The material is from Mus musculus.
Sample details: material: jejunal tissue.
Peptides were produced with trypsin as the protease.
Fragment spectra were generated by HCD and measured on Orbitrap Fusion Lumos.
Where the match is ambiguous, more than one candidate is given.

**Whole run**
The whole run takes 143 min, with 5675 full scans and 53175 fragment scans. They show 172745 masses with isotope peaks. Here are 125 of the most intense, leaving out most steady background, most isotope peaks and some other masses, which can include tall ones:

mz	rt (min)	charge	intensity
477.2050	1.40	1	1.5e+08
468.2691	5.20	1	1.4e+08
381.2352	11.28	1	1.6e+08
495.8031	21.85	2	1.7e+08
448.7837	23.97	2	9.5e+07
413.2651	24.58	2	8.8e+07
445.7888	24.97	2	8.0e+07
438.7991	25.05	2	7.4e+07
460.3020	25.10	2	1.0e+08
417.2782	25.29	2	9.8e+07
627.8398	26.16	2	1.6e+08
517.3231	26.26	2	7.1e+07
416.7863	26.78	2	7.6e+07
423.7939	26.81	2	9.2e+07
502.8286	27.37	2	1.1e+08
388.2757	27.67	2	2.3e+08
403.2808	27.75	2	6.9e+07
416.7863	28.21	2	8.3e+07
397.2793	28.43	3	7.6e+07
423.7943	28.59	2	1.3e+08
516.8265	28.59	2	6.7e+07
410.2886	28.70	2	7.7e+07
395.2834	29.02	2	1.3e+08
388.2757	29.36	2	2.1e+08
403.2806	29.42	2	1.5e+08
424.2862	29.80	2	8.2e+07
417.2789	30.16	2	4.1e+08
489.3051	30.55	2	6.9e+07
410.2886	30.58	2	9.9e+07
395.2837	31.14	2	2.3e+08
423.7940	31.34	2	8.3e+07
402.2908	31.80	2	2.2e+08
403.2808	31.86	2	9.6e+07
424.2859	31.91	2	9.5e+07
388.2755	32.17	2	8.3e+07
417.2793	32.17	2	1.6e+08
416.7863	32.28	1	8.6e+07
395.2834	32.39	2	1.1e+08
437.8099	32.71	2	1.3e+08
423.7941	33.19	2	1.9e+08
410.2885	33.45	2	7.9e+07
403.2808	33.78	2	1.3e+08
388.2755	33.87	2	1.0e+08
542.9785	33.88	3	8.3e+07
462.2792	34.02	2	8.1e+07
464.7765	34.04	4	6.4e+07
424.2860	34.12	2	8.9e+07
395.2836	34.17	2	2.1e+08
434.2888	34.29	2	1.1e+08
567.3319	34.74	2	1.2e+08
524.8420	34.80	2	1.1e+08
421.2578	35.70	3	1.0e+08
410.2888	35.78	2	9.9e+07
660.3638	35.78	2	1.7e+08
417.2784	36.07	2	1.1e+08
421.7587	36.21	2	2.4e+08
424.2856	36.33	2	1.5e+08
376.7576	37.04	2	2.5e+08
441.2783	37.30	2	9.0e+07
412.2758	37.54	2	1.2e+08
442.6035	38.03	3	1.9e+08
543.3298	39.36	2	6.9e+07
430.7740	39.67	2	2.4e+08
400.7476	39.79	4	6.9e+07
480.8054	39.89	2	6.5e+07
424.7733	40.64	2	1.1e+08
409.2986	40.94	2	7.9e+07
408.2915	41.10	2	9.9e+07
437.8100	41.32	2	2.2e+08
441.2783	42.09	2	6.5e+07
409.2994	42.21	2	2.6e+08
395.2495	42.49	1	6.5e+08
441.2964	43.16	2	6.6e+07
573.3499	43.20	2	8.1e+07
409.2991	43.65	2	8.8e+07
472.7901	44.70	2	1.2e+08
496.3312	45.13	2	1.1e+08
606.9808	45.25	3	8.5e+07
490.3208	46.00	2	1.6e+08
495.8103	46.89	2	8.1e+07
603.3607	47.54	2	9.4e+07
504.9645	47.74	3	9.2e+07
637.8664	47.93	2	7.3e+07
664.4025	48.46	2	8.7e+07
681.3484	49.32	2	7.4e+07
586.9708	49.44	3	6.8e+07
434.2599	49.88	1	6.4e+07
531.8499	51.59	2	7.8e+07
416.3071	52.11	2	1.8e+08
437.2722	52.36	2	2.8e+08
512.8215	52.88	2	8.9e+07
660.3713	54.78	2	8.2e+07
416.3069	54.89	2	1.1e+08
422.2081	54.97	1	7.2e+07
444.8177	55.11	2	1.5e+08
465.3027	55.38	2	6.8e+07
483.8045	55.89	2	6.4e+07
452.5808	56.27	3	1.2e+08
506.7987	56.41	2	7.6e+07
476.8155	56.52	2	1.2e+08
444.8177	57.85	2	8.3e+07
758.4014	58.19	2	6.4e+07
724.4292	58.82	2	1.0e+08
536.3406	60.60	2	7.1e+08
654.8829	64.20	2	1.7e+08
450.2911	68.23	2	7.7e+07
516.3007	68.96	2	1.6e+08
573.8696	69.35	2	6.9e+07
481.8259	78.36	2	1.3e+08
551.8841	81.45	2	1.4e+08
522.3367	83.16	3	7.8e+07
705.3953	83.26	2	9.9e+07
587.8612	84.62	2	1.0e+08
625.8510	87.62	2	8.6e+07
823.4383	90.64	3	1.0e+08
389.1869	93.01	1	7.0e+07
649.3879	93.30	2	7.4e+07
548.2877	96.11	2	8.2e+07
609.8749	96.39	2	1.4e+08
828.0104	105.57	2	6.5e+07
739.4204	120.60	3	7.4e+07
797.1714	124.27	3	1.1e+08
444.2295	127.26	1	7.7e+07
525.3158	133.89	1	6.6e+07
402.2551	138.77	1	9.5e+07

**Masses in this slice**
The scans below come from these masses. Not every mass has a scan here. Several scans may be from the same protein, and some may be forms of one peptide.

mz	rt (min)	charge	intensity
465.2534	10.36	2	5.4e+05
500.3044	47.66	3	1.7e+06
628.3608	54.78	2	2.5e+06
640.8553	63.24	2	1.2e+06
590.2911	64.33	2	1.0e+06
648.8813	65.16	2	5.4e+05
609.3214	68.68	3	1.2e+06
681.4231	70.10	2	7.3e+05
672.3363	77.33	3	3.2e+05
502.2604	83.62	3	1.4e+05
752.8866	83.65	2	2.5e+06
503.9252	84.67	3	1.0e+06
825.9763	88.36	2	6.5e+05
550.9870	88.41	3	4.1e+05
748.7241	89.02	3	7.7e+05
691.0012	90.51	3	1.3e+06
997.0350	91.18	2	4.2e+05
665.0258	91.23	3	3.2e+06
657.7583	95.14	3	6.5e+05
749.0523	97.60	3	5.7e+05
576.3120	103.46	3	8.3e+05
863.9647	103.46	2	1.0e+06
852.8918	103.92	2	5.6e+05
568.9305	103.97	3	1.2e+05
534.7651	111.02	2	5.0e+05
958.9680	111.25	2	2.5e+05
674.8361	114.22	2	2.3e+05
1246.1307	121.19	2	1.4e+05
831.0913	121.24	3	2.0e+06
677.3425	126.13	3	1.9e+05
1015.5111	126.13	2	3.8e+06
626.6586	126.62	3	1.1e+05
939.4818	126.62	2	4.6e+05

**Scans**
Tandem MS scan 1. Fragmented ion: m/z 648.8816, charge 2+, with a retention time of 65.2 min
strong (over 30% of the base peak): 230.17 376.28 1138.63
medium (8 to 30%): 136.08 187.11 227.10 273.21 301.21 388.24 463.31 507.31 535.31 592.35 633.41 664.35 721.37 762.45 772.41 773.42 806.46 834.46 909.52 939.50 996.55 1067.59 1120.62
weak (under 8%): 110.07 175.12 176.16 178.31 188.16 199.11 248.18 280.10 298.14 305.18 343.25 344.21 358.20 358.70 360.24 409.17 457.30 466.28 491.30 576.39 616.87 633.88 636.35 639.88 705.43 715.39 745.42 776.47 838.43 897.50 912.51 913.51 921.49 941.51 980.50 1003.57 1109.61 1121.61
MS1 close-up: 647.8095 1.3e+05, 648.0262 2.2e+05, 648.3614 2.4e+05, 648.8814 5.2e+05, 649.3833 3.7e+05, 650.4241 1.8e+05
Assigned peaks: 376.28 y1 +K[TMT6plex]; 463.31 y2 +S; 576.39 y3 +I; 633.41 y4 +G; 762.45 y5 +E; 909.52 y6 +F; 996.55 y7 +S; 301.21 b1 +[TMT6plex]-A; 388.24 b2 +S; 535.31 b3 +F; 664.35 b4 +E; 721.37 b5 +G; 834.46 b6 +I; 921.49 b7 +S; 745.42 y5-NH3; 273.21 a1; 360.24 a2; 507.31 a3; 636.35 a4; 806.46 a6; 639.88 p-H2O^2; 230.17 tag ion
Possible peptides:
#1 [TMT6plex]-ASFEGISK[TMT6plex], near certain
Source protein: Xaa-Pro dipeptidase (Pepd, Q11136)

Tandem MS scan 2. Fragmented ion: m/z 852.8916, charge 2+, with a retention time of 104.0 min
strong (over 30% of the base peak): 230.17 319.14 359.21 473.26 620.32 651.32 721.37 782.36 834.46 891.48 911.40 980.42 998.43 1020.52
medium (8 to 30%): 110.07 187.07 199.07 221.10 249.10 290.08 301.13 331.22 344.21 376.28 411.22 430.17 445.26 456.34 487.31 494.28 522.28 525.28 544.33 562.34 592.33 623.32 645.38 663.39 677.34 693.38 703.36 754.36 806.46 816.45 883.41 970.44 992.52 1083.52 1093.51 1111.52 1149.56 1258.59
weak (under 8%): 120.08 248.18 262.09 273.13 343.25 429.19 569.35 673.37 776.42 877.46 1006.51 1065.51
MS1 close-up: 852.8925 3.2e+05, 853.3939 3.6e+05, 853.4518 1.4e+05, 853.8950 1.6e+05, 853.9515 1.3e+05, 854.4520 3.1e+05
Assigned peaks: 319.14 y2 +HY; 359.21 b1 +[TMT6plex]-E; 522.28 b2 +Y; 651.32 b3 +E; 782.36 b4 +M; 911.40 b5 +E; 998.43 b6 +S; 1111.52 b7 +L; 1258.59 b8 +F; 301.13 y2-H2O; 429.19 y3-H2O; 430.17 y3-NH3; 980.42 b6-H2O; 1093.51 b7-H2O; 331.22 a1; 494.28 a2; 623.32 a3; 754.36 a4; 883.41 a5; 970.44 a6; 1083.52 a7; 110.07 H immonium; 120.08 F immonium; 230.17 tag ion
Possible peptides:
#1 [TMT6plex]-EYEMESLFQHY, near certain
Source protein: Xaa-Pro dipeptidase (Pepd, Q11136)

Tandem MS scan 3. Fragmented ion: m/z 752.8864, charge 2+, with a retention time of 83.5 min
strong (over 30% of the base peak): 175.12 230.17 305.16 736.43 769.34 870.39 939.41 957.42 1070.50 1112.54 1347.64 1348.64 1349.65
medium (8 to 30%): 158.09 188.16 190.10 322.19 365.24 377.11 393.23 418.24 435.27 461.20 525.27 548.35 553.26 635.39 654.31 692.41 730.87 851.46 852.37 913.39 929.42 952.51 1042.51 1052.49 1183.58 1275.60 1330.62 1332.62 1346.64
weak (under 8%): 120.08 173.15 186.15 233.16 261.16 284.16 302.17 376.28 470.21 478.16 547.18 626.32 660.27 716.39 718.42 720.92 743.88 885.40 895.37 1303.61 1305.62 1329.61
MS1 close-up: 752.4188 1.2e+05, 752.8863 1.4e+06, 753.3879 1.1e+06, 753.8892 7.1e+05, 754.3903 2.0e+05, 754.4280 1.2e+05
Assigned peaks: 175.12 y1 +R; 322.19 y2 +F; 435.27 y3 +I; 548.35 y4 +I; 635.39 y5 +S; 736.43 y6 +T; 851.46 y7 +D; 952.51 y8 +T; 1112.54 y9 +C[Carbamidomethyl]; 393.23 b1 +[TMT6plex]-Y; 553.26 b2 +C[Carbamidomethyl]; 654.31 b3 +T; 769.34 b4 +D; 870.39 b5 +T; 957.42 b6 +S; 1070.50 b7 +I; 1183.58 b8 +I; 158.09 y1-NH3; 305.16 y2-NH3; 418.24 y3-NH3; 718.42 y6-H2O; 852.37 b5-H2O; 939.41 b6-H2O; 1052.49 b7-H2O; 365.24 a1; 525.27 a2; 626.32 a3; 929.42 a6; 1042.51 a7; 743.88 p-H2O^2; 233.16 int(IF-CO); 261.16 int(IF); 284.16 int(TSI-H2O); 302.17 int(TSI); 377.11 int(C[Carbamidomethyl]TD); 478.16 int(C[Carbamidomethyl]TDT); 120.08 F immonium; 230.17 tag ion
Possible peptides:
#1 [TMT6plex]-YC[Carbamidomethyl]TDTSIIFR, near certain
Source protein: Xaa-Pro dipeptidase (Pepd, Q11136)

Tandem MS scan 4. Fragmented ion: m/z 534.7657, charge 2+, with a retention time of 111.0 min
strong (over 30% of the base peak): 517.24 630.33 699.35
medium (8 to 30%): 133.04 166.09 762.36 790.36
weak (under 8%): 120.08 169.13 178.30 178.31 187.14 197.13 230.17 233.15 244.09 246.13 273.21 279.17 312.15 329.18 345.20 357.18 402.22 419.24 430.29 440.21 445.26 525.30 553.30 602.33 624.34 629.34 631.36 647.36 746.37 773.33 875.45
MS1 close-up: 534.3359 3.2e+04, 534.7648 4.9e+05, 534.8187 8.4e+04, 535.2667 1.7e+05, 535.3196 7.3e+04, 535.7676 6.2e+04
Assigned peaks: 166.09 y1 +F; 279.17 y2 +L; 345.20 b1 +[TMT6plex]-D; 402.22 b2 +G; 517.24 b3 +D; 630.33 b4 +I; 790.36 b5 +C[Carbamidomethyl]; 602.33 a4; 762.36 a5; 120.08 F immonium; 133.04 C(cam) immonium; 230.17 tag ion
Possible peptides:
#1 [TMT6plex]-DGDIC[Carbamidomethyl]LF, near certain
Source protein: Xaa-Pro dipeptidase (Pepd, Q11136)

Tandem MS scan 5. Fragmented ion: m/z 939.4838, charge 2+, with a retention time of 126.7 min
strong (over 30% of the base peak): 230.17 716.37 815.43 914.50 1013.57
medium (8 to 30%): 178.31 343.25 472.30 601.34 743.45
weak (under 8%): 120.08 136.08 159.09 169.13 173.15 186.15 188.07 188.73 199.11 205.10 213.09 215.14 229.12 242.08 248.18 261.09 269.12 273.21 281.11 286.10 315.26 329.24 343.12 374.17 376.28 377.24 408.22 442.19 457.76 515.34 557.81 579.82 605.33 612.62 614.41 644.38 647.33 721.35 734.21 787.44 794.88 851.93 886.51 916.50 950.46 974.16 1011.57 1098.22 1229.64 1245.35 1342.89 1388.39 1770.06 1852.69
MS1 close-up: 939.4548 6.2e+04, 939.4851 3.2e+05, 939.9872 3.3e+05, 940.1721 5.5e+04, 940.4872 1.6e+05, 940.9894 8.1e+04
Assigned peaks: 343.25 b1 +[TMT6plex]-I; 472.30 b2 +E; 601.34 b3 +E; 716.37 b4 +D; 815.43 b5 +V; 914.50 b6 +V; 1013.57 b7 +V; 1229.64 b9 +TD; 315.26 a1; 787.44 a5; 886.51 a6; 261.09 int(ME); 374.17 int(MEL); 230.17 tag ion
Possible peptides:
#1 [TMT6plex]-IEEDVVVTDSGMELL, near certain
Source protein: Xaa-Pro dipeptidase (Pepd, Q11136)

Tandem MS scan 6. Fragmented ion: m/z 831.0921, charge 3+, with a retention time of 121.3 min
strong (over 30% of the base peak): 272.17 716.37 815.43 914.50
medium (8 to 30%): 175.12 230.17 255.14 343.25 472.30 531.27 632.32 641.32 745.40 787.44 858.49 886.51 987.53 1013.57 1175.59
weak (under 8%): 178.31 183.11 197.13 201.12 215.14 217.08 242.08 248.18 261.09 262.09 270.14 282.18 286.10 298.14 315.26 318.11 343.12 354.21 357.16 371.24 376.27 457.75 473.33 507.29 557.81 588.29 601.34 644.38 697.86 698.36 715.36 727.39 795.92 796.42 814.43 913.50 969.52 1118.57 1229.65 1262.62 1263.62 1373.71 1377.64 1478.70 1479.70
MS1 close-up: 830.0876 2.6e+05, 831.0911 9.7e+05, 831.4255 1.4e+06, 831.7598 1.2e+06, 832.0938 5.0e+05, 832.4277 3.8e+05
Relative to scan 5, this peptide measures about 613.30 Da heavier. Shared peaks include scan 5's b1, b2, b3, b4, b5, b6, b7 and b9.
Assigned peaks: 175.12 y1 +R; 272.17 y2 +P; 371.24 y3 +V; 531.27 y4 +C[Carbamidomethyl]; 632.32 y5 +T; 745.40 y6 +L; 858.49 y7 +L; 987.53 y8 +E; 1118.57 y9 +M; 1175.59 y10 +G; 1262.62 y11 +S; 1377.64 y12 +D; 1478.70 y13 +T; 343.25 b1 +[TMT6plex]-I; 472.30 b2 +E; 601.34 b3 +E; 716.37 b4 +D; 815.43 b5 +V; 914.50 b6 +V; 1013.57 b7 +V; 1229.65 b9 +TD; 1373.71 b11 +SG; 255.14 y2-NH3; 354.21 y3-NH3; 727.39 y6-H2O; 969.52 y8-H2O; 315.26 a1; 787.44 a5; 886.51 a6; 183.11 int(VT-H2O); 197.13 int(VP); 201.12 int(VT); 215.14 int(LT); 217.08 int(TD); 261.09 int(ME); 262.09 int(TC[Carbamidomethyl]); 318.11 int(GME); 357.16 int(C[Carbamidomethyl]VP); 230.17 tag ion; 1263.62 y11 isotope; 1479.70 y13 isotope
Possible peptides:
#1 [TMT6plex]-IEEDVVVTDSGMELLTC[Carbamidomethyl]VPR, near certain
Source protein: Xaa-Pro dipeptidase (Pepd, Q11136)

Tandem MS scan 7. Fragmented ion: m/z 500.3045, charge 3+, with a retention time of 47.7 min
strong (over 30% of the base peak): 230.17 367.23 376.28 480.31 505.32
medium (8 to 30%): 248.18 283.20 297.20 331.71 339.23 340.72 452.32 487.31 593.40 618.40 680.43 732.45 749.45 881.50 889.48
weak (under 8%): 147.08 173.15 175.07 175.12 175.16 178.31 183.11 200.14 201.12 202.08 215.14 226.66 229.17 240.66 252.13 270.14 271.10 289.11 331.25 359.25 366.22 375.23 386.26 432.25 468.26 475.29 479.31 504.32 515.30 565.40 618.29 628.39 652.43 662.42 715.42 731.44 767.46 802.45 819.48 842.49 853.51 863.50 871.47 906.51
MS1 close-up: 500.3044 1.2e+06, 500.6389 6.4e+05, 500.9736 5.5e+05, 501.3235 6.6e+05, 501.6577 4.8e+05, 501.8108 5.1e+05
Assigned peaks: 376.28 y1 +K[TMT6plex]; 505.32 y2 +E; 618.40 y3 +L; 732.45 y4 +N; 819.48 y5 +S; 906.51 y6 +S; 367.23 b1 +[TMT6plex]-H; 480.31 b2 +I; 240.66 b2^2; 593.40 b3 +I; 297.20 b3^2; 680.43 b4 +S; 340.72 b4^2; 767.46 b5 +S; 881.50 b6 +N; 359.25 y1-NH3; 487.31 y2-H2O; 715.42 y4-NH3; 802.45 y5-NH3; 889.48 y6-NH3; 662.42 b4-H2O; 331.71 b4-H2O^2; 749.45 b5-H2O; 375.23 b5-H2O^2; 863.50 b6-H2O; 432.25 b6-H2O^2; 339.23 a1; 452.32 a2; 565.40 a3; 652.43 a4; 853.51 a6; 147.08 int(SS-CO); 175.07 int(SS); 183.11 int(IS-H2O); 201.12 int(IS); 202.08 int(SN); 271.10 int(SSN-H2O); 289.11 int(SSN); 230.17 tag ion
Possible peptides:
#1 [TMT6plex]-HIISSNLEK[TMT6plex], near certain
Source protein: Proteasome activator complex subunit 2 (Psme2, P97372)

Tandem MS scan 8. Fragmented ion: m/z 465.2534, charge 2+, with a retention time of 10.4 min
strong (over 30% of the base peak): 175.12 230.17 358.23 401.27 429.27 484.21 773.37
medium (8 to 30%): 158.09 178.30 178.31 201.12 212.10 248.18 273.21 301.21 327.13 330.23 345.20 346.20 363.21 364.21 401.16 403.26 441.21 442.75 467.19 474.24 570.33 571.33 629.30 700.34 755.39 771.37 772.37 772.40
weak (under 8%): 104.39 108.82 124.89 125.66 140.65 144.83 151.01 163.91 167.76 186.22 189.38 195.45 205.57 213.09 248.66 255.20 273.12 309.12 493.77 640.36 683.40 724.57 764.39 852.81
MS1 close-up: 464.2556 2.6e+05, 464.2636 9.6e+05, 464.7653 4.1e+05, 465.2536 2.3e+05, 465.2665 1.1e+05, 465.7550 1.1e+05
Assigned peaks: 175.12 y1 +R; 629.30 y6; 301.21 b1 +[TMT6plex]-A; 358.23 b2 +G; 429.27 b3 +A; 640.36 b5 +PN; 755.39 b6 +D; 158.09 y1-NH3; 273.12 y2-NH3; 484.21 y4-NH3; 273.21 a1; 330.23 a2; 401.27 a3; 212.10 int(PN); 327.13 int(PND); 230.17 tag ion
Possible peptides:
#1 [TMT6plex]-AGAPNDR, very likely
Source protein: Xaa-Pro dipeptidase (Pepd, Q11136)

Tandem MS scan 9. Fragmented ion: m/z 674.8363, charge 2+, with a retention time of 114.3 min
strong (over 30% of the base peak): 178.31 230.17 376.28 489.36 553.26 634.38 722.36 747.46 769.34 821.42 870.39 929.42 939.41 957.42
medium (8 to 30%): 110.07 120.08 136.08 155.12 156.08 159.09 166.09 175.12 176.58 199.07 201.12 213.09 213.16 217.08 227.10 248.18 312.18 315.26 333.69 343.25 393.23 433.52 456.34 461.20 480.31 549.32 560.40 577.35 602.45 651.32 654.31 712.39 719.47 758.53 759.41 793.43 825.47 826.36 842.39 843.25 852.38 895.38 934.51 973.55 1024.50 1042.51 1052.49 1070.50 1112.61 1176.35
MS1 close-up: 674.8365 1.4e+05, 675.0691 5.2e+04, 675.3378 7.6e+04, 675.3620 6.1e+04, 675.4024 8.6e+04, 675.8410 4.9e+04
Against scan 3, the neutral mass is about 156.10 Da lighter. Recurring here: scan 3's b1, b2, b3, b4, b5, b6 and b7. Moved by the same mass: scan 3's y2 to 166.09 (y1 here).
Assigned peaks: 166.09 y1 +F; 393.23 b1 +[TMT6plex]-Y; 553.26 b2 +C[Carbamidomethyl]; 654.31 b3 +T; 769.34 b4 +D; 870.39 b5 +T; 957.42 b6 +S; 1070.50 b7 +I; 852.38 b5-H2O; 939.41 b6-H2O; 1052.49 b7-H2O; 842.39 a5; 929.42 a6; 1042.51 a7; 120.08 F immonium; 136.08 Y immonium; 230.17 tag ion
Possible peptides:
#1 [TMT6plex]-YC[Carbamidomethyl]TDTSIIF, near certain
Source protein: Xaa-Pro dipeptidase (Pepd, Q11136)

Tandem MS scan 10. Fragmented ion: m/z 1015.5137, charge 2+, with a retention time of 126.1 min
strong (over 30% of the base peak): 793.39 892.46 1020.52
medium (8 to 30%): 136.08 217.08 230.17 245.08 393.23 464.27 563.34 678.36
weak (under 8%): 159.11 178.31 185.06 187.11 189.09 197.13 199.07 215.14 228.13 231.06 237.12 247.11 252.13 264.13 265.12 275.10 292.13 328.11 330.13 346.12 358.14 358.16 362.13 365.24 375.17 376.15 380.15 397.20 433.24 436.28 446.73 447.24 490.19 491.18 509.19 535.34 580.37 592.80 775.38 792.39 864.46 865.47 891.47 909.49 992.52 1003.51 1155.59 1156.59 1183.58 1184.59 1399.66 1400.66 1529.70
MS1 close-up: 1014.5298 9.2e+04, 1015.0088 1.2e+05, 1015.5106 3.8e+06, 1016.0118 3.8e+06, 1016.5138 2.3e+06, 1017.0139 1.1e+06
Assigned peaks: 393.23 b1 +[TMT6plex]-Y; 464.27 b2 +A; 563.34 b3 +V; 678.36 b4 +D; 793.39 b5 +D; 892.46 b6 +V; 1020.52 b7 +Q; 1183.58 b8 +Y; 1399.66 b10 +TD; 775.38 b5-H2O; 365.24 a1; 436.28 a2; 535.34 a3; 864.46 a6; 992.52 a7; 1155.59 a8; 159.11 int(SV-CO); 187.11 int(SV); 189.09 int(TD-CO); 199.07 int(TD-H2O); 217.08 int(TD); 228.13 int(VQ); 231.06 int(DD); 237.12 int(YT-CO); 245.08 int(DE); 247.11 int(YT-H2O); 264.13 int(QY-CO); 265.12 int(YT); 292.13 int(QY); 328.11 int(TDE-H2O); 330.13 int(VDD); 346.12 int(TDE); 358.16 int(DEI); 362.13 int(YTD-H2O); 380.15 int(YTD); 509.19 int(YTDE); 136.08 Y immonium; 230.17 tag ion; 865.47 a6 isotope; 1156.59 a8 isotope; 1184.59 b8 isotope; 1400.66 b10 isotope
Possible peptides:
#1 [TMT6plex]-YAVDDVQYTDEIASVL, near certain
Source protein: Xaa-Pro dipeptidase (Pepd, Q11136)

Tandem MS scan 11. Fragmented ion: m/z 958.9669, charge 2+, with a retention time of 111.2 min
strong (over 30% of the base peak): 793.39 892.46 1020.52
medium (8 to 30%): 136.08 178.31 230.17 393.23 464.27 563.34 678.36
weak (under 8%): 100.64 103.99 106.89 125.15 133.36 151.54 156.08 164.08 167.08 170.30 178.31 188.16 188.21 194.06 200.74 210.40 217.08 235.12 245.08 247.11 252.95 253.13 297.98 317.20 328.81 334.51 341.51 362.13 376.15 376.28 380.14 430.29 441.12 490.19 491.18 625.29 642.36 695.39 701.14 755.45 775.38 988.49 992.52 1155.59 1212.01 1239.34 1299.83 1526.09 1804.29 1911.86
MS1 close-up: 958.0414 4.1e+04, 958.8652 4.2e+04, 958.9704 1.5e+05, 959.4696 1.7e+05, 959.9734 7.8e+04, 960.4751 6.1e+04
Against scan 10, the neutral mass is about 113.09 Da lighter. The peaks in common include that scan's b1, b2, b3, b4, b5, b6 and b7.
Assigned peaks: 393.23 b1 +[TMT6plex]-Y; 464.27 b2 +A; 563.34 b3 +V; 678.36 b4 +D; 793.39 b5 +D; 892.46 b6 +V; 1020.52 b7 +Q; 775.38 b5-H2O; 992.52 a7; 217.08 int(TD); 245.08 int(DE); 362.13 int(YTD-H2O); 380.14 int(YTD); 136.08 Y immonium; 230.17 tag ion
Possible peptides:
#1 [TMT6plex]-YAVDDVQYTDEIASV, near certain
Source protein: Xaa-Pro dipeptidase (Pepd, Q11136)

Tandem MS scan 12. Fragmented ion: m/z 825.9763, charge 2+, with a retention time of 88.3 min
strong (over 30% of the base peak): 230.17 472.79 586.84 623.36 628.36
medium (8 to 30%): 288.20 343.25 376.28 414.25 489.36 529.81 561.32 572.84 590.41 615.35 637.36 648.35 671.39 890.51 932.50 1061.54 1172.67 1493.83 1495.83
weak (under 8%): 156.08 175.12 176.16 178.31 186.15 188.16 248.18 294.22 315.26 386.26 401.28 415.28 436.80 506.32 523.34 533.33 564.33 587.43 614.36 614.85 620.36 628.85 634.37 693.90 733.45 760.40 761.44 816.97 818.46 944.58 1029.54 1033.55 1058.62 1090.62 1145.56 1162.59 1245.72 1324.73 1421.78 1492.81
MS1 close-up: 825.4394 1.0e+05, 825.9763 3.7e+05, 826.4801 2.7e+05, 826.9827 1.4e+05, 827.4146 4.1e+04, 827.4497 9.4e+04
Assigned peaks: 376.28 y1 +K[TMT6plex]; 489.36 y2 +L; 590.41 y3 +T; 890.51 y6 +GNE; 1090.62 y8 +SL; 1324.73 y10 +SF; 414.25 b2 +[TMT6plex]-PS; 561.32 b3 +F; 648.35 b4 +S; 761.44 b5 +L; 818.46 b6 +G; 932.50 b7 +N; 1061.54 b8 +E; 1162.59 b9 +T; 1145.56 b9-NH3; 386.26 a2; 533.33 a3; 620.36 a4; 733.45 a5; 1033.55 a8; 816.97 p-H2O^2; 230.17 tag ion
Possible peptides:
#1 [TMT6plex]-PSFSLGNETLK[TMT6plex], near certain
Source protein: Xaa-Pro dipeptidase (Pepd, Q11136)

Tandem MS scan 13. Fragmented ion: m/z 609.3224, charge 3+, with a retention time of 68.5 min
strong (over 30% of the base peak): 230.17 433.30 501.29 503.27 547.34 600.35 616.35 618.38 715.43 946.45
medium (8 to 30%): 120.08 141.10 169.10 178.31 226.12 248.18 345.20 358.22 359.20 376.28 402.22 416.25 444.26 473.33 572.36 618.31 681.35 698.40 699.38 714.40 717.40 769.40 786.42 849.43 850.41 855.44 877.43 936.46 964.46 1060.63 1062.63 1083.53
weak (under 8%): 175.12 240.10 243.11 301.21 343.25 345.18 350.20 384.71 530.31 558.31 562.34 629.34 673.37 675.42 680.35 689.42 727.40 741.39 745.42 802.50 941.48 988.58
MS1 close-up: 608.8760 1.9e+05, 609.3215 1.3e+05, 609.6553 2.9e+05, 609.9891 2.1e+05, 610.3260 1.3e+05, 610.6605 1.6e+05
Assigned peaks: 376.28 y1 +K[TMT6plex]; 433.30 y2 +G; 547.34 y3 +N; 618.38 y4 +A; 715.43 y5 +P; 358.22 y5^2; 301.21 b1 +[TMT6plex]-A; 503.27 b3 +SD; 616.35 b4 +I; 717.40 b5 +T; 877.43 b6 +C[Carbamidomethyl]; 964.46 b7 +S; 530.31 y3-NH3; 698.40 y5-NH3; 699.38 b5-H2O; 946.45 b7-H2O; 849.43 a6; 936.46 a7; 141.10 int(PA-CO); 169.10 int(PA); 243.11 int(ANG); 120.08 F immonium; 230.17 tag ion
Possible peptides:
#1 [TMT6plex]-ASDITC[Carbamidomethyl]SFPANGK[TMT6plex], near certain
Source protein: Xaa-Pro dipeptidase (Pepd, Q11136)

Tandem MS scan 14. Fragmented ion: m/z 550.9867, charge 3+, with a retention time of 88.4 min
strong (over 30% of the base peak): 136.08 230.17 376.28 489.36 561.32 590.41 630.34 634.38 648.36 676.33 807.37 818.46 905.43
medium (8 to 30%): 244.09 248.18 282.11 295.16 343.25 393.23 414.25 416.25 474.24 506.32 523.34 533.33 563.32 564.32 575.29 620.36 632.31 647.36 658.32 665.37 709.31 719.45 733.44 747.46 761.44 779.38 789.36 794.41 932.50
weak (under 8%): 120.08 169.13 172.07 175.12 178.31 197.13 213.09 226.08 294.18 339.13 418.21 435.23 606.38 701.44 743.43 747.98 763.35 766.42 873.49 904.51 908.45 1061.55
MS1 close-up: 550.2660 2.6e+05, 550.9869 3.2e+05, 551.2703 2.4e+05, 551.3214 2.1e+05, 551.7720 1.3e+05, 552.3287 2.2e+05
Same neutral mass as scan 12, in a different charge state and at about the same time. Shared peaks include scan 12's b4, b5, b6, b7, b8, y1, y2 and y3.
Assigned peaks: 376.28 y1 +K[TMT6plex]; 489.36 y2 +L; 590.41 y3 +T; 719.45 y4 +E; 414.25 b2 +[TMT6plex]-PS; 561.32 b3 +F; 648.36 b4 +S; 761.44 b5 +L; 818.46 b6 +G; 932.50 b7 +N; 1061.55 b8 +E; 701.44 y4-H2O; 873.49 y6-NH3; 630.34 b4-H2O; 743.43 b5-H2O; 533.33 a3; 620.36 a4; 733.44 a5; 904.51 a7; 172.07 int(GN); 226.08 int(NE-H2O); 244.09 int(NE); 120.08 F immonium; 230.17 tag ion
Possible peptides:
#1 [TMT6plex]-PSFSLGNETLK[TMT6plex], near certain
Source protein: Xaa-Pro dipeptidase (Pepd, Q11136)

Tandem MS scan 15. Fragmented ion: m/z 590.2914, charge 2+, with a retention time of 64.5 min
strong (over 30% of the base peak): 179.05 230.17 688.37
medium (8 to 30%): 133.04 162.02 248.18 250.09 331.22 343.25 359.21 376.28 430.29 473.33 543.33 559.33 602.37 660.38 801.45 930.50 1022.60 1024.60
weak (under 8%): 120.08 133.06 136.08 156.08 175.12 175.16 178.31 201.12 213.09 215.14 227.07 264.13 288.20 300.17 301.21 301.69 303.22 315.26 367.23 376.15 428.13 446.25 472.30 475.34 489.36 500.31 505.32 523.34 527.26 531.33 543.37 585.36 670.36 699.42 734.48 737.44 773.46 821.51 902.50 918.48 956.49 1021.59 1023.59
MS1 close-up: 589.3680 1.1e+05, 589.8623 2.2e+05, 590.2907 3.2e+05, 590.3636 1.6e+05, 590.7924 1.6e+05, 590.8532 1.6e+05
Assigned peaks: 179.05 y1 +C[Carbamidomethyl]; 250.09 y2 +A; 331.22 b1 +[TMT6plex]-T; 430.29 b2 +V; 559.33 b3 +E; 688.37 b4 +E; 801.45 b5 +I; 930.50 b6 +E; 670.36 b4-H2O; 303.22 a1; 531.33 a3; 660.38 a4; 773.46 a5; 902.50 a6; 133.04 C(cam) immonium; 230.17 tag ion
Possible peptides:
#1 [TMT6plex]-TVEEIEAC[Carbamidomethyl], near certain
Source protein: Xaa-Pro dipeptidase (Pepd, Q11136)

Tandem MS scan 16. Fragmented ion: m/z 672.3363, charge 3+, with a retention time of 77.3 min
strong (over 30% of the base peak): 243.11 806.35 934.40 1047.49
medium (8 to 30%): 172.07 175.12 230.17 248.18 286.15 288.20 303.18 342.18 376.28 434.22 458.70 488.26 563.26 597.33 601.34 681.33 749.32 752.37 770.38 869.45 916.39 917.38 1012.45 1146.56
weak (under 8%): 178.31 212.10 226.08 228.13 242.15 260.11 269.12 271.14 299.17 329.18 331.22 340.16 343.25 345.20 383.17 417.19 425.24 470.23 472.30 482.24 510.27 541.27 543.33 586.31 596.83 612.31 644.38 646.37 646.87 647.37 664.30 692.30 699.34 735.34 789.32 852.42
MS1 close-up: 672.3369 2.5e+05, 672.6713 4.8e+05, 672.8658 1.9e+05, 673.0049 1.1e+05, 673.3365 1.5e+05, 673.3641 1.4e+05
Assigned peaks: 175.12 y1 +R; 303.18 y2 +Q; 434.22 y3 +M; 563.26 y4 +E; 692.30 y5 +E; 749.32 y6 +G; 806.35 y7 +G; 934.40 y8 +Q; 1047.49 y9 +L; 1146.56 y10 +V; 172.07 b2 +NG; 243.11 b3 +A; 342.18 b4 +V; 470.23 b5 +Q; 541.27 b6 +A; 612.31 b7 +A; 699.34 b8 +S; 770.38 b9 +A; 869.45 b10 +V; 286.15 y2-NH3; 417.19 y3-NH3; 789.32 y7-NH3; 916.39 y8-H2O; 917.38 y8-NH3; 458.70 y8-H2O^2; 226.08 b3-NH3; 681.33 b8-H2O; 752.37 b9-H2O; 852.42 b10-NH3; 228.13 int(VQ); 242.15 int(LQ); 260.11 int(MQ); 271.14 int(QAA); 299.17 int(AVQ); 329.18 int(ASAV)
Possible peptides:
#1 NGAVQAASAVVLQGGEEMQR, near certain
Source protein: Xaa-Pro dipeptidase (Pepd, Q11136)

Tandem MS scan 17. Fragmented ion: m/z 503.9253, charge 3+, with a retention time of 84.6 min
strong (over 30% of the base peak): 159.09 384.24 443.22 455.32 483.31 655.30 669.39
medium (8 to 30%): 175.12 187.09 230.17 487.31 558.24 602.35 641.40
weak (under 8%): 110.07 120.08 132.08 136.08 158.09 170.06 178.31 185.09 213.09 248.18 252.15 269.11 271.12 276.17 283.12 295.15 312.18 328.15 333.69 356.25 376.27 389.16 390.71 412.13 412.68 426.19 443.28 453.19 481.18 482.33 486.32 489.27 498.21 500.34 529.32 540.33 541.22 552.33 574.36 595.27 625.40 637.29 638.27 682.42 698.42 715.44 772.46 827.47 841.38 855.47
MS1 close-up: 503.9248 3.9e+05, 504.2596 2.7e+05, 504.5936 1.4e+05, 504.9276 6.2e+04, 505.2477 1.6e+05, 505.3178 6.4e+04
Assigned peaks: 175.12 y1 +R; 312.18 y2 +H; 443.22 y3 +M; 558.24 y4 +D; 655.30 y5 +P; 328.15 y5^2; 841.38 y6 +W; 384.24 b2 +[TMT6plex]-PG; 483.31 b3 +V; 669.39 b4 +W; 855.47 b5 +W; 158.09 y1-NH3; 295.15 y2-NH3; 426.19 y3-NH3; 541.22 y4-NH3; 637.29 y5-H2O; 638.27 y5-NH3; 412.68 y6-NH3^2; 356.25 a2; 455.32 a3; 641.40 a4; 827.47 a5; 185.09 int(PD-CO); 213.09 int(PD); 269.11 int(MH); 481.18 int(PDMH); 110.07 H immonium; 159.09 W immonium; 230.17 tag ion
Possible peptides:
#1 [TMT6plex]-PGVWWPDMHR, near certain
Source protein: Xaa-Pro dipeptidase (Pepd, Q11136)

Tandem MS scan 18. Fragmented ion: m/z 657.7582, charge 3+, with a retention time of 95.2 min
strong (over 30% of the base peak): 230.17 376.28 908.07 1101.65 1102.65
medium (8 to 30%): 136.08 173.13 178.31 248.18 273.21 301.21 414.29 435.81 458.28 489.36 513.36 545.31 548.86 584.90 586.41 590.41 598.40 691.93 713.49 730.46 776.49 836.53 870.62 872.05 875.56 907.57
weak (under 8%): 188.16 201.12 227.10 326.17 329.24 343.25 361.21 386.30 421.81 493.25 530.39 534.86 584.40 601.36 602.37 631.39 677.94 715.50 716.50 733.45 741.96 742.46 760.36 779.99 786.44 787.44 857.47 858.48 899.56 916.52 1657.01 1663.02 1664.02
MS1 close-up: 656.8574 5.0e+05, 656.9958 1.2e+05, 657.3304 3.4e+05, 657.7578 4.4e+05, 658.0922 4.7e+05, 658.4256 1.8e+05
Assigned peaks: 376.28 y1 +K[TMT6plex]; 489.36 y2 +L; 590.41 y3 +T; 776.49 y4 +W; 875.56 y5 +V; 1101.65 y7 +PE; 301.21 b1 +[TMT6plex]-A; 414.29 b2 +L; 513.36 b3 +V; 870.62 b4 +K[TMT6plex]; 435.81 b4^2; 548.86 b6^2 +PE; 598.40 b7^2 +V; 741.96 b9^2 +WT; 273.21 a1; 386.30 a2; 326.17 int(PEV); 230.17 tag ion; 742.46 b9^2 isotope; 1102.65 y7 isotope
Possible peptides:
#1 [TMT6plex]-ALVK[TMT6plex]PEVWTLK[TMT6plex], near certain
Source protein: Proteasome activator complex subunit 2 (Psme2, P97372)

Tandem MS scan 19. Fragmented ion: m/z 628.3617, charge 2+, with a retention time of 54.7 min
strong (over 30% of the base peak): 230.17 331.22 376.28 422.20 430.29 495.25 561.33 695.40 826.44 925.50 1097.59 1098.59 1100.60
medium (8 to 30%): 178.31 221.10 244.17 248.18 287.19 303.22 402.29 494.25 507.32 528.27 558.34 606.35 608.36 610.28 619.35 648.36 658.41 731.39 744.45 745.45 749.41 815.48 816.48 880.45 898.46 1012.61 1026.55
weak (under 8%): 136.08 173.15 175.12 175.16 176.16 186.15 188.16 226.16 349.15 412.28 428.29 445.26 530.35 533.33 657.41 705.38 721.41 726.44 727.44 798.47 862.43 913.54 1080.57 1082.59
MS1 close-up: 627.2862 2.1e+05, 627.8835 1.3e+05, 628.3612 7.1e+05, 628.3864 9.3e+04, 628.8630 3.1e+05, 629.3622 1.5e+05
Assigned peaks: 376.28 y1 +K[TMT6plex]; 507.32 y2 +M; 608.36 y3 +T; 695.40 y4 +S; 826.44 y5 +M; 925.50 y6 +V; 331.22 b1 +[TMT6plex]-T; 430.29 b2 +V; 561.33 b3 +M; 648.36 b4 +S; 749.41 b5 +T; 880.45 b6 +M; 412.28 b2-H2O; 731.39 b5-H2O; 862.43 b6-H2O; 303.22 a1; 402.29 a2; 533.33 a3; 721.41 a5; 619.35 p-H2O^2; 230.17 tag ion
Possible peptides:
#1 [TMT6plex]-TVMSTMK[TMT6plex], near certain
Source protein: Xaa-Pro dipeptidase (Pepd, Q11136)

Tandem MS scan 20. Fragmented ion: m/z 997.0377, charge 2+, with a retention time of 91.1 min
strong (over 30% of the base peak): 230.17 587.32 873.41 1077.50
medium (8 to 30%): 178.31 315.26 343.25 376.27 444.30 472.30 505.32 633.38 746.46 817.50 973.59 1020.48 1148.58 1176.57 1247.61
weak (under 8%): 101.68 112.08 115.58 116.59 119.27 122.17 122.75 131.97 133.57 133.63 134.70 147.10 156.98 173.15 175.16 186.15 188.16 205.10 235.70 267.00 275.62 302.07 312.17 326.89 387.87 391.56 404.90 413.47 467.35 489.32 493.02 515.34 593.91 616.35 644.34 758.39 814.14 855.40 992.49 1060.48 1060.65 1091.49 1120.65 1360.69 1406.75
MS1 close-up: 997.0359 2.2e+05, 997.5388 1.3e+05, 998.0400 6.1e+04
Assigned peaks: 376.27 y1 +K[TMT6plex]; 505.32 y2 +E; 633.38 y3 +Q; 746.46 y4 +I; 817.50 y5 +A; 973.59 y7 +GV; 1120.65 y8 +F; 1406.75 y11 +GND; 343.25 b1 +[TMT6plex]-I; 472.30 b2 +E; 587.32 b3 +D; 644.34 b4 +G; 758.39 b5 +N; 873.41 b6 +D; 1020.48 b7 +F; 1077.50 b8 +G; 1176.57 b9 +V; 1247.61 b10 +A; 1360.69 b11 +I; 616.35 y3-NH3; 855.40 b6-H2O; 1060.48 b8-NH3; 315.26 a1; 444.30 a2; 992.49 a7; 1148.58 a9; 205.10 int(FG); 230.17 tag ion
Possible peptides:
#1 [TMT6plex]-IEDGNDFGVAIQEK[TMT6plex], near certain
Source protein: Proteasome activator complex subunit 2 (Psme2, P97372)

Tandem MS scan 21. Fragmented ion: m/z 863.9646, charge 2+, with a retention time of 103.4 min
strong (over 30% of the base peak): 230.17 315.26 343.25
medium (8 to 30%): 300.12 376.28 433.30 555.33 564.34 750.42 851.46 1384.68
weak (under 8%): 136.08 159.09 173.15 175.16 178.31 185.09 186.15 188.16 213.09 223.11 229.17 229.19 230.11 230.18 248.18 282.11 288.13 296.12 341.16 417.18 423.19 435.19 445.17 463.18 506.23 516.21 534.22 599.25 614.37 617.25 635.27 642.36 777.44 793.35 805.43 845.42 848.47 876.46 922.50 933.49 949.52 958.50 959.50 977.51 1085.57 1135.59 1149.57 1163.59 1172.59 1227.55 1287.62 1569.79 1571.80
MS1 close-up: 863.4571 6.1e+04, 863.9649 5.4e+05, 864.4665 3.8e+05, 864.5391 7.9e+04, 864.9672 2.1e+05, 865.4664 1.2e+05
Assigned peaks: 376.28 y1 +K[TMT6plex]; 433.30 y2 +G; 564.34 y3 +M; 750.42 y4 +W; 851.46 y5 +T; 922.50 y6 +A; 1085.57 y7 +Y; 1172.59 y8 +S; 1287.62 y9 +D; 1384.68 y10 +P; 343.25 b1 +[TMT6plex]-L; 555.33 b3 +PD; 642.36 b4 +S; 805.43 b5 +Y; 876.46 b6 +A; 977.51 b7 +T; 1163.59 b8 +W; 959.50 b7-H2O; 315.26 a1; 614.37 a4; 777.44 a5; 848.47 a6; 949.52 a7; 1135.59 a8; 185.09 int(PD-CO); 213.09 int(PD); 282.11 int(PDS-H2O); 288.13 int(TW); 300.12 int(PDS); 423.19 int(SYAT); 463.18 int(PDSY); 534.22 int(PDSYA); 635.27 int(PDSYAT); 136.08 Y immonium; 159.09 W immonium; 230.17 tag ion
Possible peptides:
#1 [TMT6plex]-LPDSYATWMGK[TMT6plex], near certain
Source protein: Xaa-Pro dipeptidase (Pepd, Q11136)

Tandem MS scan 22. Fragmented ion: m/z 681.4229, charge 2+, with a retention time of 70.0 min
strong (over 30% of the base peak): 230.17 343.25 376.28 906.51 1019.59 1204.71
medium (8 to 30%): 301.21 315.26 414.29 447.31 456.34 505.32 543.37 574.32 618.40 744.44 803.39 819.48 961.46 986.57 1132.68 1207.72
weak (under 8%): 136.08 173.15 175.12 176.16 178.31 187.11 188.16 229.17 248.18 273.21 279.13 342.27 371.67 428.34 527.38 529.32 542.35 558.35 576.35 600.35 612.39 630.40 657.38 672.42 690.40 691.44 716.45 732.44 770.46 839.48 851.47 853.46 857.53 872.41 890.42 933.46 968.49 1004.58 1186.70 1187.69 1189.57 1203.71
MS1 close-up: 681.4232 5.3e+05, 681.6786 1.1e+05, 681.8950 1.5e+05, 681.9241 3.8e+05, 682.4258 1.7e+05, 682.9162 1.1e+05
Against scan 7, the neutral mass is about 137.06 Da lighter. Shared peaks include that scan's y1, y2, y3, y4, y5 and y6. Moved by the same mass: that scan's b2 to 343.25 (b1 here), b3 to 456.34 (b2 here), b4 to 543.37 (b3 here), b5 to 630.40 (b4 here), b6 to 744.44 (b5 here).
Assigned peaks: 376.28 y1 +K[TMT6plex]; 505.32 y2 +E; 618.40 y3 +L; 732.44 y4 +N; 819.48 y5 +S; 906.51 y6 +S; 1019.59 y7 +I; 343.25 b1 +[TMT6plex]-I; 456.34 b2 +I; 543.37 b3 +S; 630.40 b4 +S; 744.44 b5 +N; 857.53 b6 +L; 986.57 b7 +E; 612.39 b4-H2O; 315.26 a1; 428.34 a2; 716.45 a5; 672.42 p-H2O^2; 230.17 tag ion
Possible peptides:
#1 [TMT6plex]-IISSNLEK[TMT6plex], near certain
Source protein: Proteasome activator complex subunit 2 (Psme2, P97372)

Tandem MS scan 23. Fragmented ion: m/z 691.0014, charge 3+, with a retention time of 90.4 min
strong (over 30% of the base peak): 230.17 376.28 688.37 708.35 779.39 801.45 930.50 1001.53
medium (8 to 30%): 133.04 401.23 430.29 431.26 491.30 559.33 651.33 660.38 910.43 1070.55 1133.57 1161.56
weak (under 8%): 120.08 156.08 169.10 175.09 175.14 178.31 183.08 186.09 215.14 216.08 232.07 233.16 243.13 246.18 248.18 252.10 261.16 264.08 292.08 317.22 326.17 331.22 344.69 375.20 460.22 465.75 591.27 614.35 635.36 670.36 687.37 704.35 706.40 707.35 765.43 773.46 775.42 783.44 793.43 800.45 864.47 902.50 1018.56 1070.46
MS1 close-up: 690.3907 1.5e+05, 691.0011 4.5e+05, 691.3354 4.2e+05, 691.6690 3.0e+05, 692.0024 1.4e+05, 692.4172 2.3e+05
Against scan 15, the neutral mass is about 891.41 Da heavier. Recurring here: scan 15's b1, b2, b3, b4, b5 and b6. Shifted by that mass: that scan's y1 to 1070.46 (y7 here).
Assigned peaks: 376.28 y1 +K[TMT6plex]; 491.30 y2 +D; 651.33 y3 +C[Carbamidomethyl]; 326.17 y3^2; 708.35 y4 +G; 779.39 y5 +A; 910.43 y6 +M; 1070.46 y7 +C[Carbamidomethyl]; 331.22 b1 +[TMT6plex]-T; 430.29 b2 +V; 559.33 b3 +E; 688.37 b4 +E; 801.45 b5 +I; 930.50 b6 +E; 1001.53 b7 +A; 1161.56 b8 +C[Carbamidomethyl]; 670.36 b4-H2O; 783.44 b5-H2O; 660.38 a4; 773.46 a5; 902.50 a6; 1133.57 a8; 215.14 int(EI-CO); 232.07 int(AC[Carbamidomethyl]); 243.13 int(EI); 264.08 int(C[Carbamidomethyl]M-CO); 292.08 int(C[Carbamidomethyl]M); 133.04 C(cam) immonium; 230.17 tag ion
Possible peptides:
#1 [TMT6plex]-TVEEIEAC[Carbamidomethyl]MAGC[Carbamidomethyl]DK[TMT6plex], near certain
Source protein: Xaa-Pro dipeptidase (Pepd, Q11136)

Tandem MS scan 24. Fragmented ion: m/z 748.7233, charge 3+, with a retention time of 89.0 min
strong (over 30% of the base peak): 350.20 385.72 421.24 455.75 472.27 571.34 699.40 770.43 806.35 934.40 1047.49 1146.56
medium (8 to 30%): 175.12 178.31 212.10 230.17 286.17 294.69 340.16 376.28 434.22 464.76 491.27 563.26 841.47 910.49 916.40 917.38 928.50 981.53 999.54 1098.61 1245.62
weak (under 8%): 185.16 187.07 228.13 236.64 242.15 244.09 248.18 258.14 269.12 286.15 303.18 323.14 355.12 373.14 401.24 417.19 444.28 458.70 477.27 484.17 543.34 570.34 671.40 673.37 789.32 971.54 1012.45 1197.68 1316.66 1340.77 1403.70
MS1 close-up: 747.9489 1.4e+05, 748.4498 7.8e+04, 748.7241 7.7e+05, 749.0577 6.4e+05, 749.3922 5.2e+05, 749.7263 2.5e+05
Relative to scan 16, the neutral mass is about 229.16 Da heavier. Shared peaks include scan 16's y1, y2, y3, y4, y7, y8, y9 and y10. Shifted by that mass: that scan's b2 to 401.24, b3 to 472.27, b4 to 571.34, b5 to 699.40, b6 to 770.43.
Assigned peaks: 175.12 y1 +R; 303.18 y2 +Q; 434.22 y3 +M; 563.26 y4 +E; 806.35 y7 +GGE; 934.40 y8 +Q; 1047.49 y9 +L; 1146.56 y10 +V; 1245.62 y11 +V; 1316.66 y12 +A; 1403.70 y13 +S; 401.24 b2 +[TMT6plex]-NG; 472.27 b3 +A; 571.34 b4 +V; 699.40 b5 +Q; 770.43 b6 +A; 841.47 b7 +A; 928.50 b8 +S; 999.54 b9 +A; 1098.61 b10 +V; 1197.68 b11 +V; 286.15 y2-NH3; 417.19 y3-NH3; 789.32 y7-NH3; 916.40 y8-H2O; 917.38 y8-NH3; 458.70 y8-H2O^2; 910.49 b8-H2O; 981.53 b9-H2O; 444.28 a3; 543.34 a4; 671.40 a5; 971.54 a9; 187.07 int(GE); 228.13 int(VQ); 242.15 int(LQ); 244.09 int(GGE); 258.14 int(SAV); 373.14 int(GGEE); 230.17 tag ion
Possible peptides:
#1 [TMT6plex]-NGAVQAASAVVLQGGEEMQR, near certain
Source protein: Xaa-Pro dipeptidase (Pepd, Q11136)

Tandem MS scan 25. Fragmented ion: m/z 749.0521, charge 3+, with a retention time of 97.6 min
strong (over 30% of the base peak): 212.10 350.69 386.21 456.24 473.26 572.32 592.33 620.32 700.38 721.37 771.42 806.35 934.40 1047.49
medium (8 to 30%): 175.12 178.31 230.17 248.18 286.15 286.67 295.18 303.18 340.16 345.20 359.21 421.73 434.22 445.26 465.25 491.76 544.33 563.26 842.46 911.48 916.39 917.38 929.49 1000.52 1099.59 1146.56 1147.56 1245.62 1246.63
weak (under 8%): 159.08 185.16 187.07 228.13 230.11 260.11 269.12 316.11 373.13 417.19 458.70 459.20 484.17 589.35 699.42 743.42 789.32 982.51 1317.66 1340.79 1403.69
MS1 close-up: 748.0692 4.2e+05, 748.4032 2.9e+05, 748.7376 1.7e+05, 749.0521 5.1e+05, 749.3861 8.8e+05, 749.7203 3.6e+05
Relative to scan 24, the neutral mass is about 0.99 Da heavier. The peaks in common include that scan's y3, y4, y7, y8, y9, y10, y11 and y13. Moved by the same mass: that scan's b3 to 473.26, b4 to 572.32, b5 to 700.38, b6 to 771.42, b7 to 842.46.
Assigned peaks: 175.12 y1 +R; 303.18 y2 +Q; 434.22 y3 +M; 563.26 y4 +E; 806.35 y7 +GGE; 934.40 y8 +Q; 1047.49 y9 +L; 1146.56 y10 +V; 1245.62 y11 +V; 1403.69 y13 +SA; 345.20 b1 +[TMT6plex]-N[Deamidated]; 473.26 b3 +GA; 572.32 b4 +V; 700.38 b5 +Q; 771.42 b6 +A; 842.46 b7 +A; 929.49 b8 +S; 1000.52 b9 +A; 1099.59 b10 +V; 286.15 y2-NH3; 417.19 y3-NH3; 789.32 y7-NH3; 916.39 y8-H2O; 917.38 y8-NH3; 458.70 y8-H2O^2; 911.48 b8-H2O; 982.51 b9-H2O; 445.26 a3; 544.33 a4; 743.42 a6; 159.08 int(AS); 187.07 int(GE); 212.10 int(AAS-H2O); 228.13 int(VQ); 230.11 int(AAS); 260.11 int(MQ); 316.11 int(GEE); 373.13 int(GGEE); 230.17 tag ion; 459.20 y8-H2O^2 isotope; 1147.56 y10 isotope; 1246.63 y11 isotope
Possible peptides:
#1 [TMT6plex]-N[Deamidated]GAVQAASAVVLQGGEEMQR, near certain
Source protein: Xaa-Pro dipeptidase (Pepd, Q11136)

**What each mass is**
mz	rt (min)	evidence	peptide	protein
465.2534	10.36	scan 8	[TMT6plex]-AGAPNDR	Pepd
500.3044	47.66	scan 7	[TMT6plex]-HIISSNLEK[TMT6plex]	Psme2
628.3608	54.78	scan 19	[TMT6plex]-TVMSTMK[TMT6plex]	Pepd
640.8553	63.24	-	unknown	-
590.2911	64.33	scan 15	[TMT6plex]-TVEEIEAC[Carbamidomethyl]	Pepd
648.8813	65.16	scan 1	[TMT6plex]-ASFEGISK[TMT6plex]	Pepd
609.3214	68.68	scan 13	[TMT6plex]-ASDITC[Carbamidomethyl]SFPANGK[TMT6plex]	Pepd
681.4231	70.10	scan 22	[TMT6plex]-IISSNLEK[TMT6plex]	Psme2
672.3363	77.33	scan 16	NGAVQAASAVVLQGGEEMQR	Pepd
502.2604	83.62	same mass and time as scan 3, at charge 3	[TMT6plex]-YC[Carbamidomethyl]TDTSIIFR	Pepd
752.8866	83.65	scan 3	[TMT6plex]-YC[Carbamidomethyl]TDTSIIFR	Pepd
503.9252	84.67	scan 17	[TMT6plex]-PGVWWPDMHR	Pepd
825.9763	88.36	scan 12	[TMT6plex]-PSFSLGNETLK[TMT6plex]	Pepd
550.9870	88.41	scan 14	[TMT6plex]-PSFSLGNETLK[TMT6plex]	Pepd
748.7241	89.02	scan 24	[TMT6plex]-NGAVQAASAVVLQGGEEMQR	Pepd
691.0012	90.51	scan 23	[TMT6plex]-TVEEIEAC[Carbamidomethyl]MAGC[Carbamidomethyl]DK[TMT6plex]	Pepd
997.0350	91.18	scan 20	[TMT6plex]-IEDGNDFGVAIQEK[TMT6plex]	Psme2
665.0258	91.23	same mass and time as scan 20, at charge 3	[TMT6plex]-IEDGNDFGVAIQEK[TMT6plex]	Psme2
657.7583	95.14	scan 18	[TMT6plex]-ALVK[TMT6plex]PEVWTLK[TMT6plex]	Psme2
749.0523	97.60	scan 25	[TMT6plex]-N[Deamidated]GAVQAASAVVLQGGEEMQR	Pepd
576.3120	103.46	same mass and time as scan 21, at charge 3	[TMT6plex]-LPDSYATWMGK[TMT6plex]	Pepd
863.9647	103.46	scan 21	[TMT6plex]-LPDSYATWMGK[TMT6plex]	Pepd
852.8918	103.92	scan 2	[TMT6plex]-EYEMESLFQHY	Pepd
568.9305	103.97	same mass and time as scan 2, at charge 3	[TMT6plex]-EYEMESLFQHY	Pepd
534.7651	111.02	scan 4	[TMT6plex]-DGDIC[Carbamidomethyl]LF	Pepd
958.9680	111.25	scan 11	[TMT6plex]-YAVDDVQYTDEIASV	Pepd
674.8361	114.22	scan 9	[TMT6plex]-YC[Carbamidomethyl]TDTSIIF	Pepd
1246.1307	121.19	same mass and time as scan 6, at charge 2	[TMT6plex]-IEEDVVVTDSGMELLTC[Carbamidomethyl]VPR	Pepd
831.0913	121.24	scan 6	[TMT6plex]-IEEDVVVTDSGMELLTC[Carbamidomethyl]VPR	Pepd
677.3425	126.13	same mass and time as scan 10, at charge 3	[TMT6plex]-YAVDDVQYTDEIASVL	Pepd
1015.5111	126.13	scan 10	[TMT6plex]-YAVDDVQYTDEIASVL	Pepd
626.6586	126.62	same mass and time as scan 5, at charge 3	[TMT6plex]-IEEDVVVTDSGMELL	Pepd
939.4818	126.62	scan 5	[TMT6plex]-IEEDVVVTDSGMELL	Pepd

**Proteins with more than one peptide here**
- Scans 1, 2, 3, 4, 5, 6, 8, 9, 10, 11, 12, 13, 14, 15, 16, 17, 19, 21, 23, 24 and 25: 18 peptides of Xaa-Pro dipeptidase (Pepd, Q11136). These scans cover residues 7-17, 37-66, 100-110, 121-136, 161-168, 219-229, 259-265, 269-275, 285-297, 315-331 and 451-484 of its 493 residues.
- Scans 7, 18, 20 and 22: 4 peptides of Proteasome activator complex subunit 2 (Psme2, P97372). These scans cover residues 105-115, 132-145 and 218-226 of its 239 residues.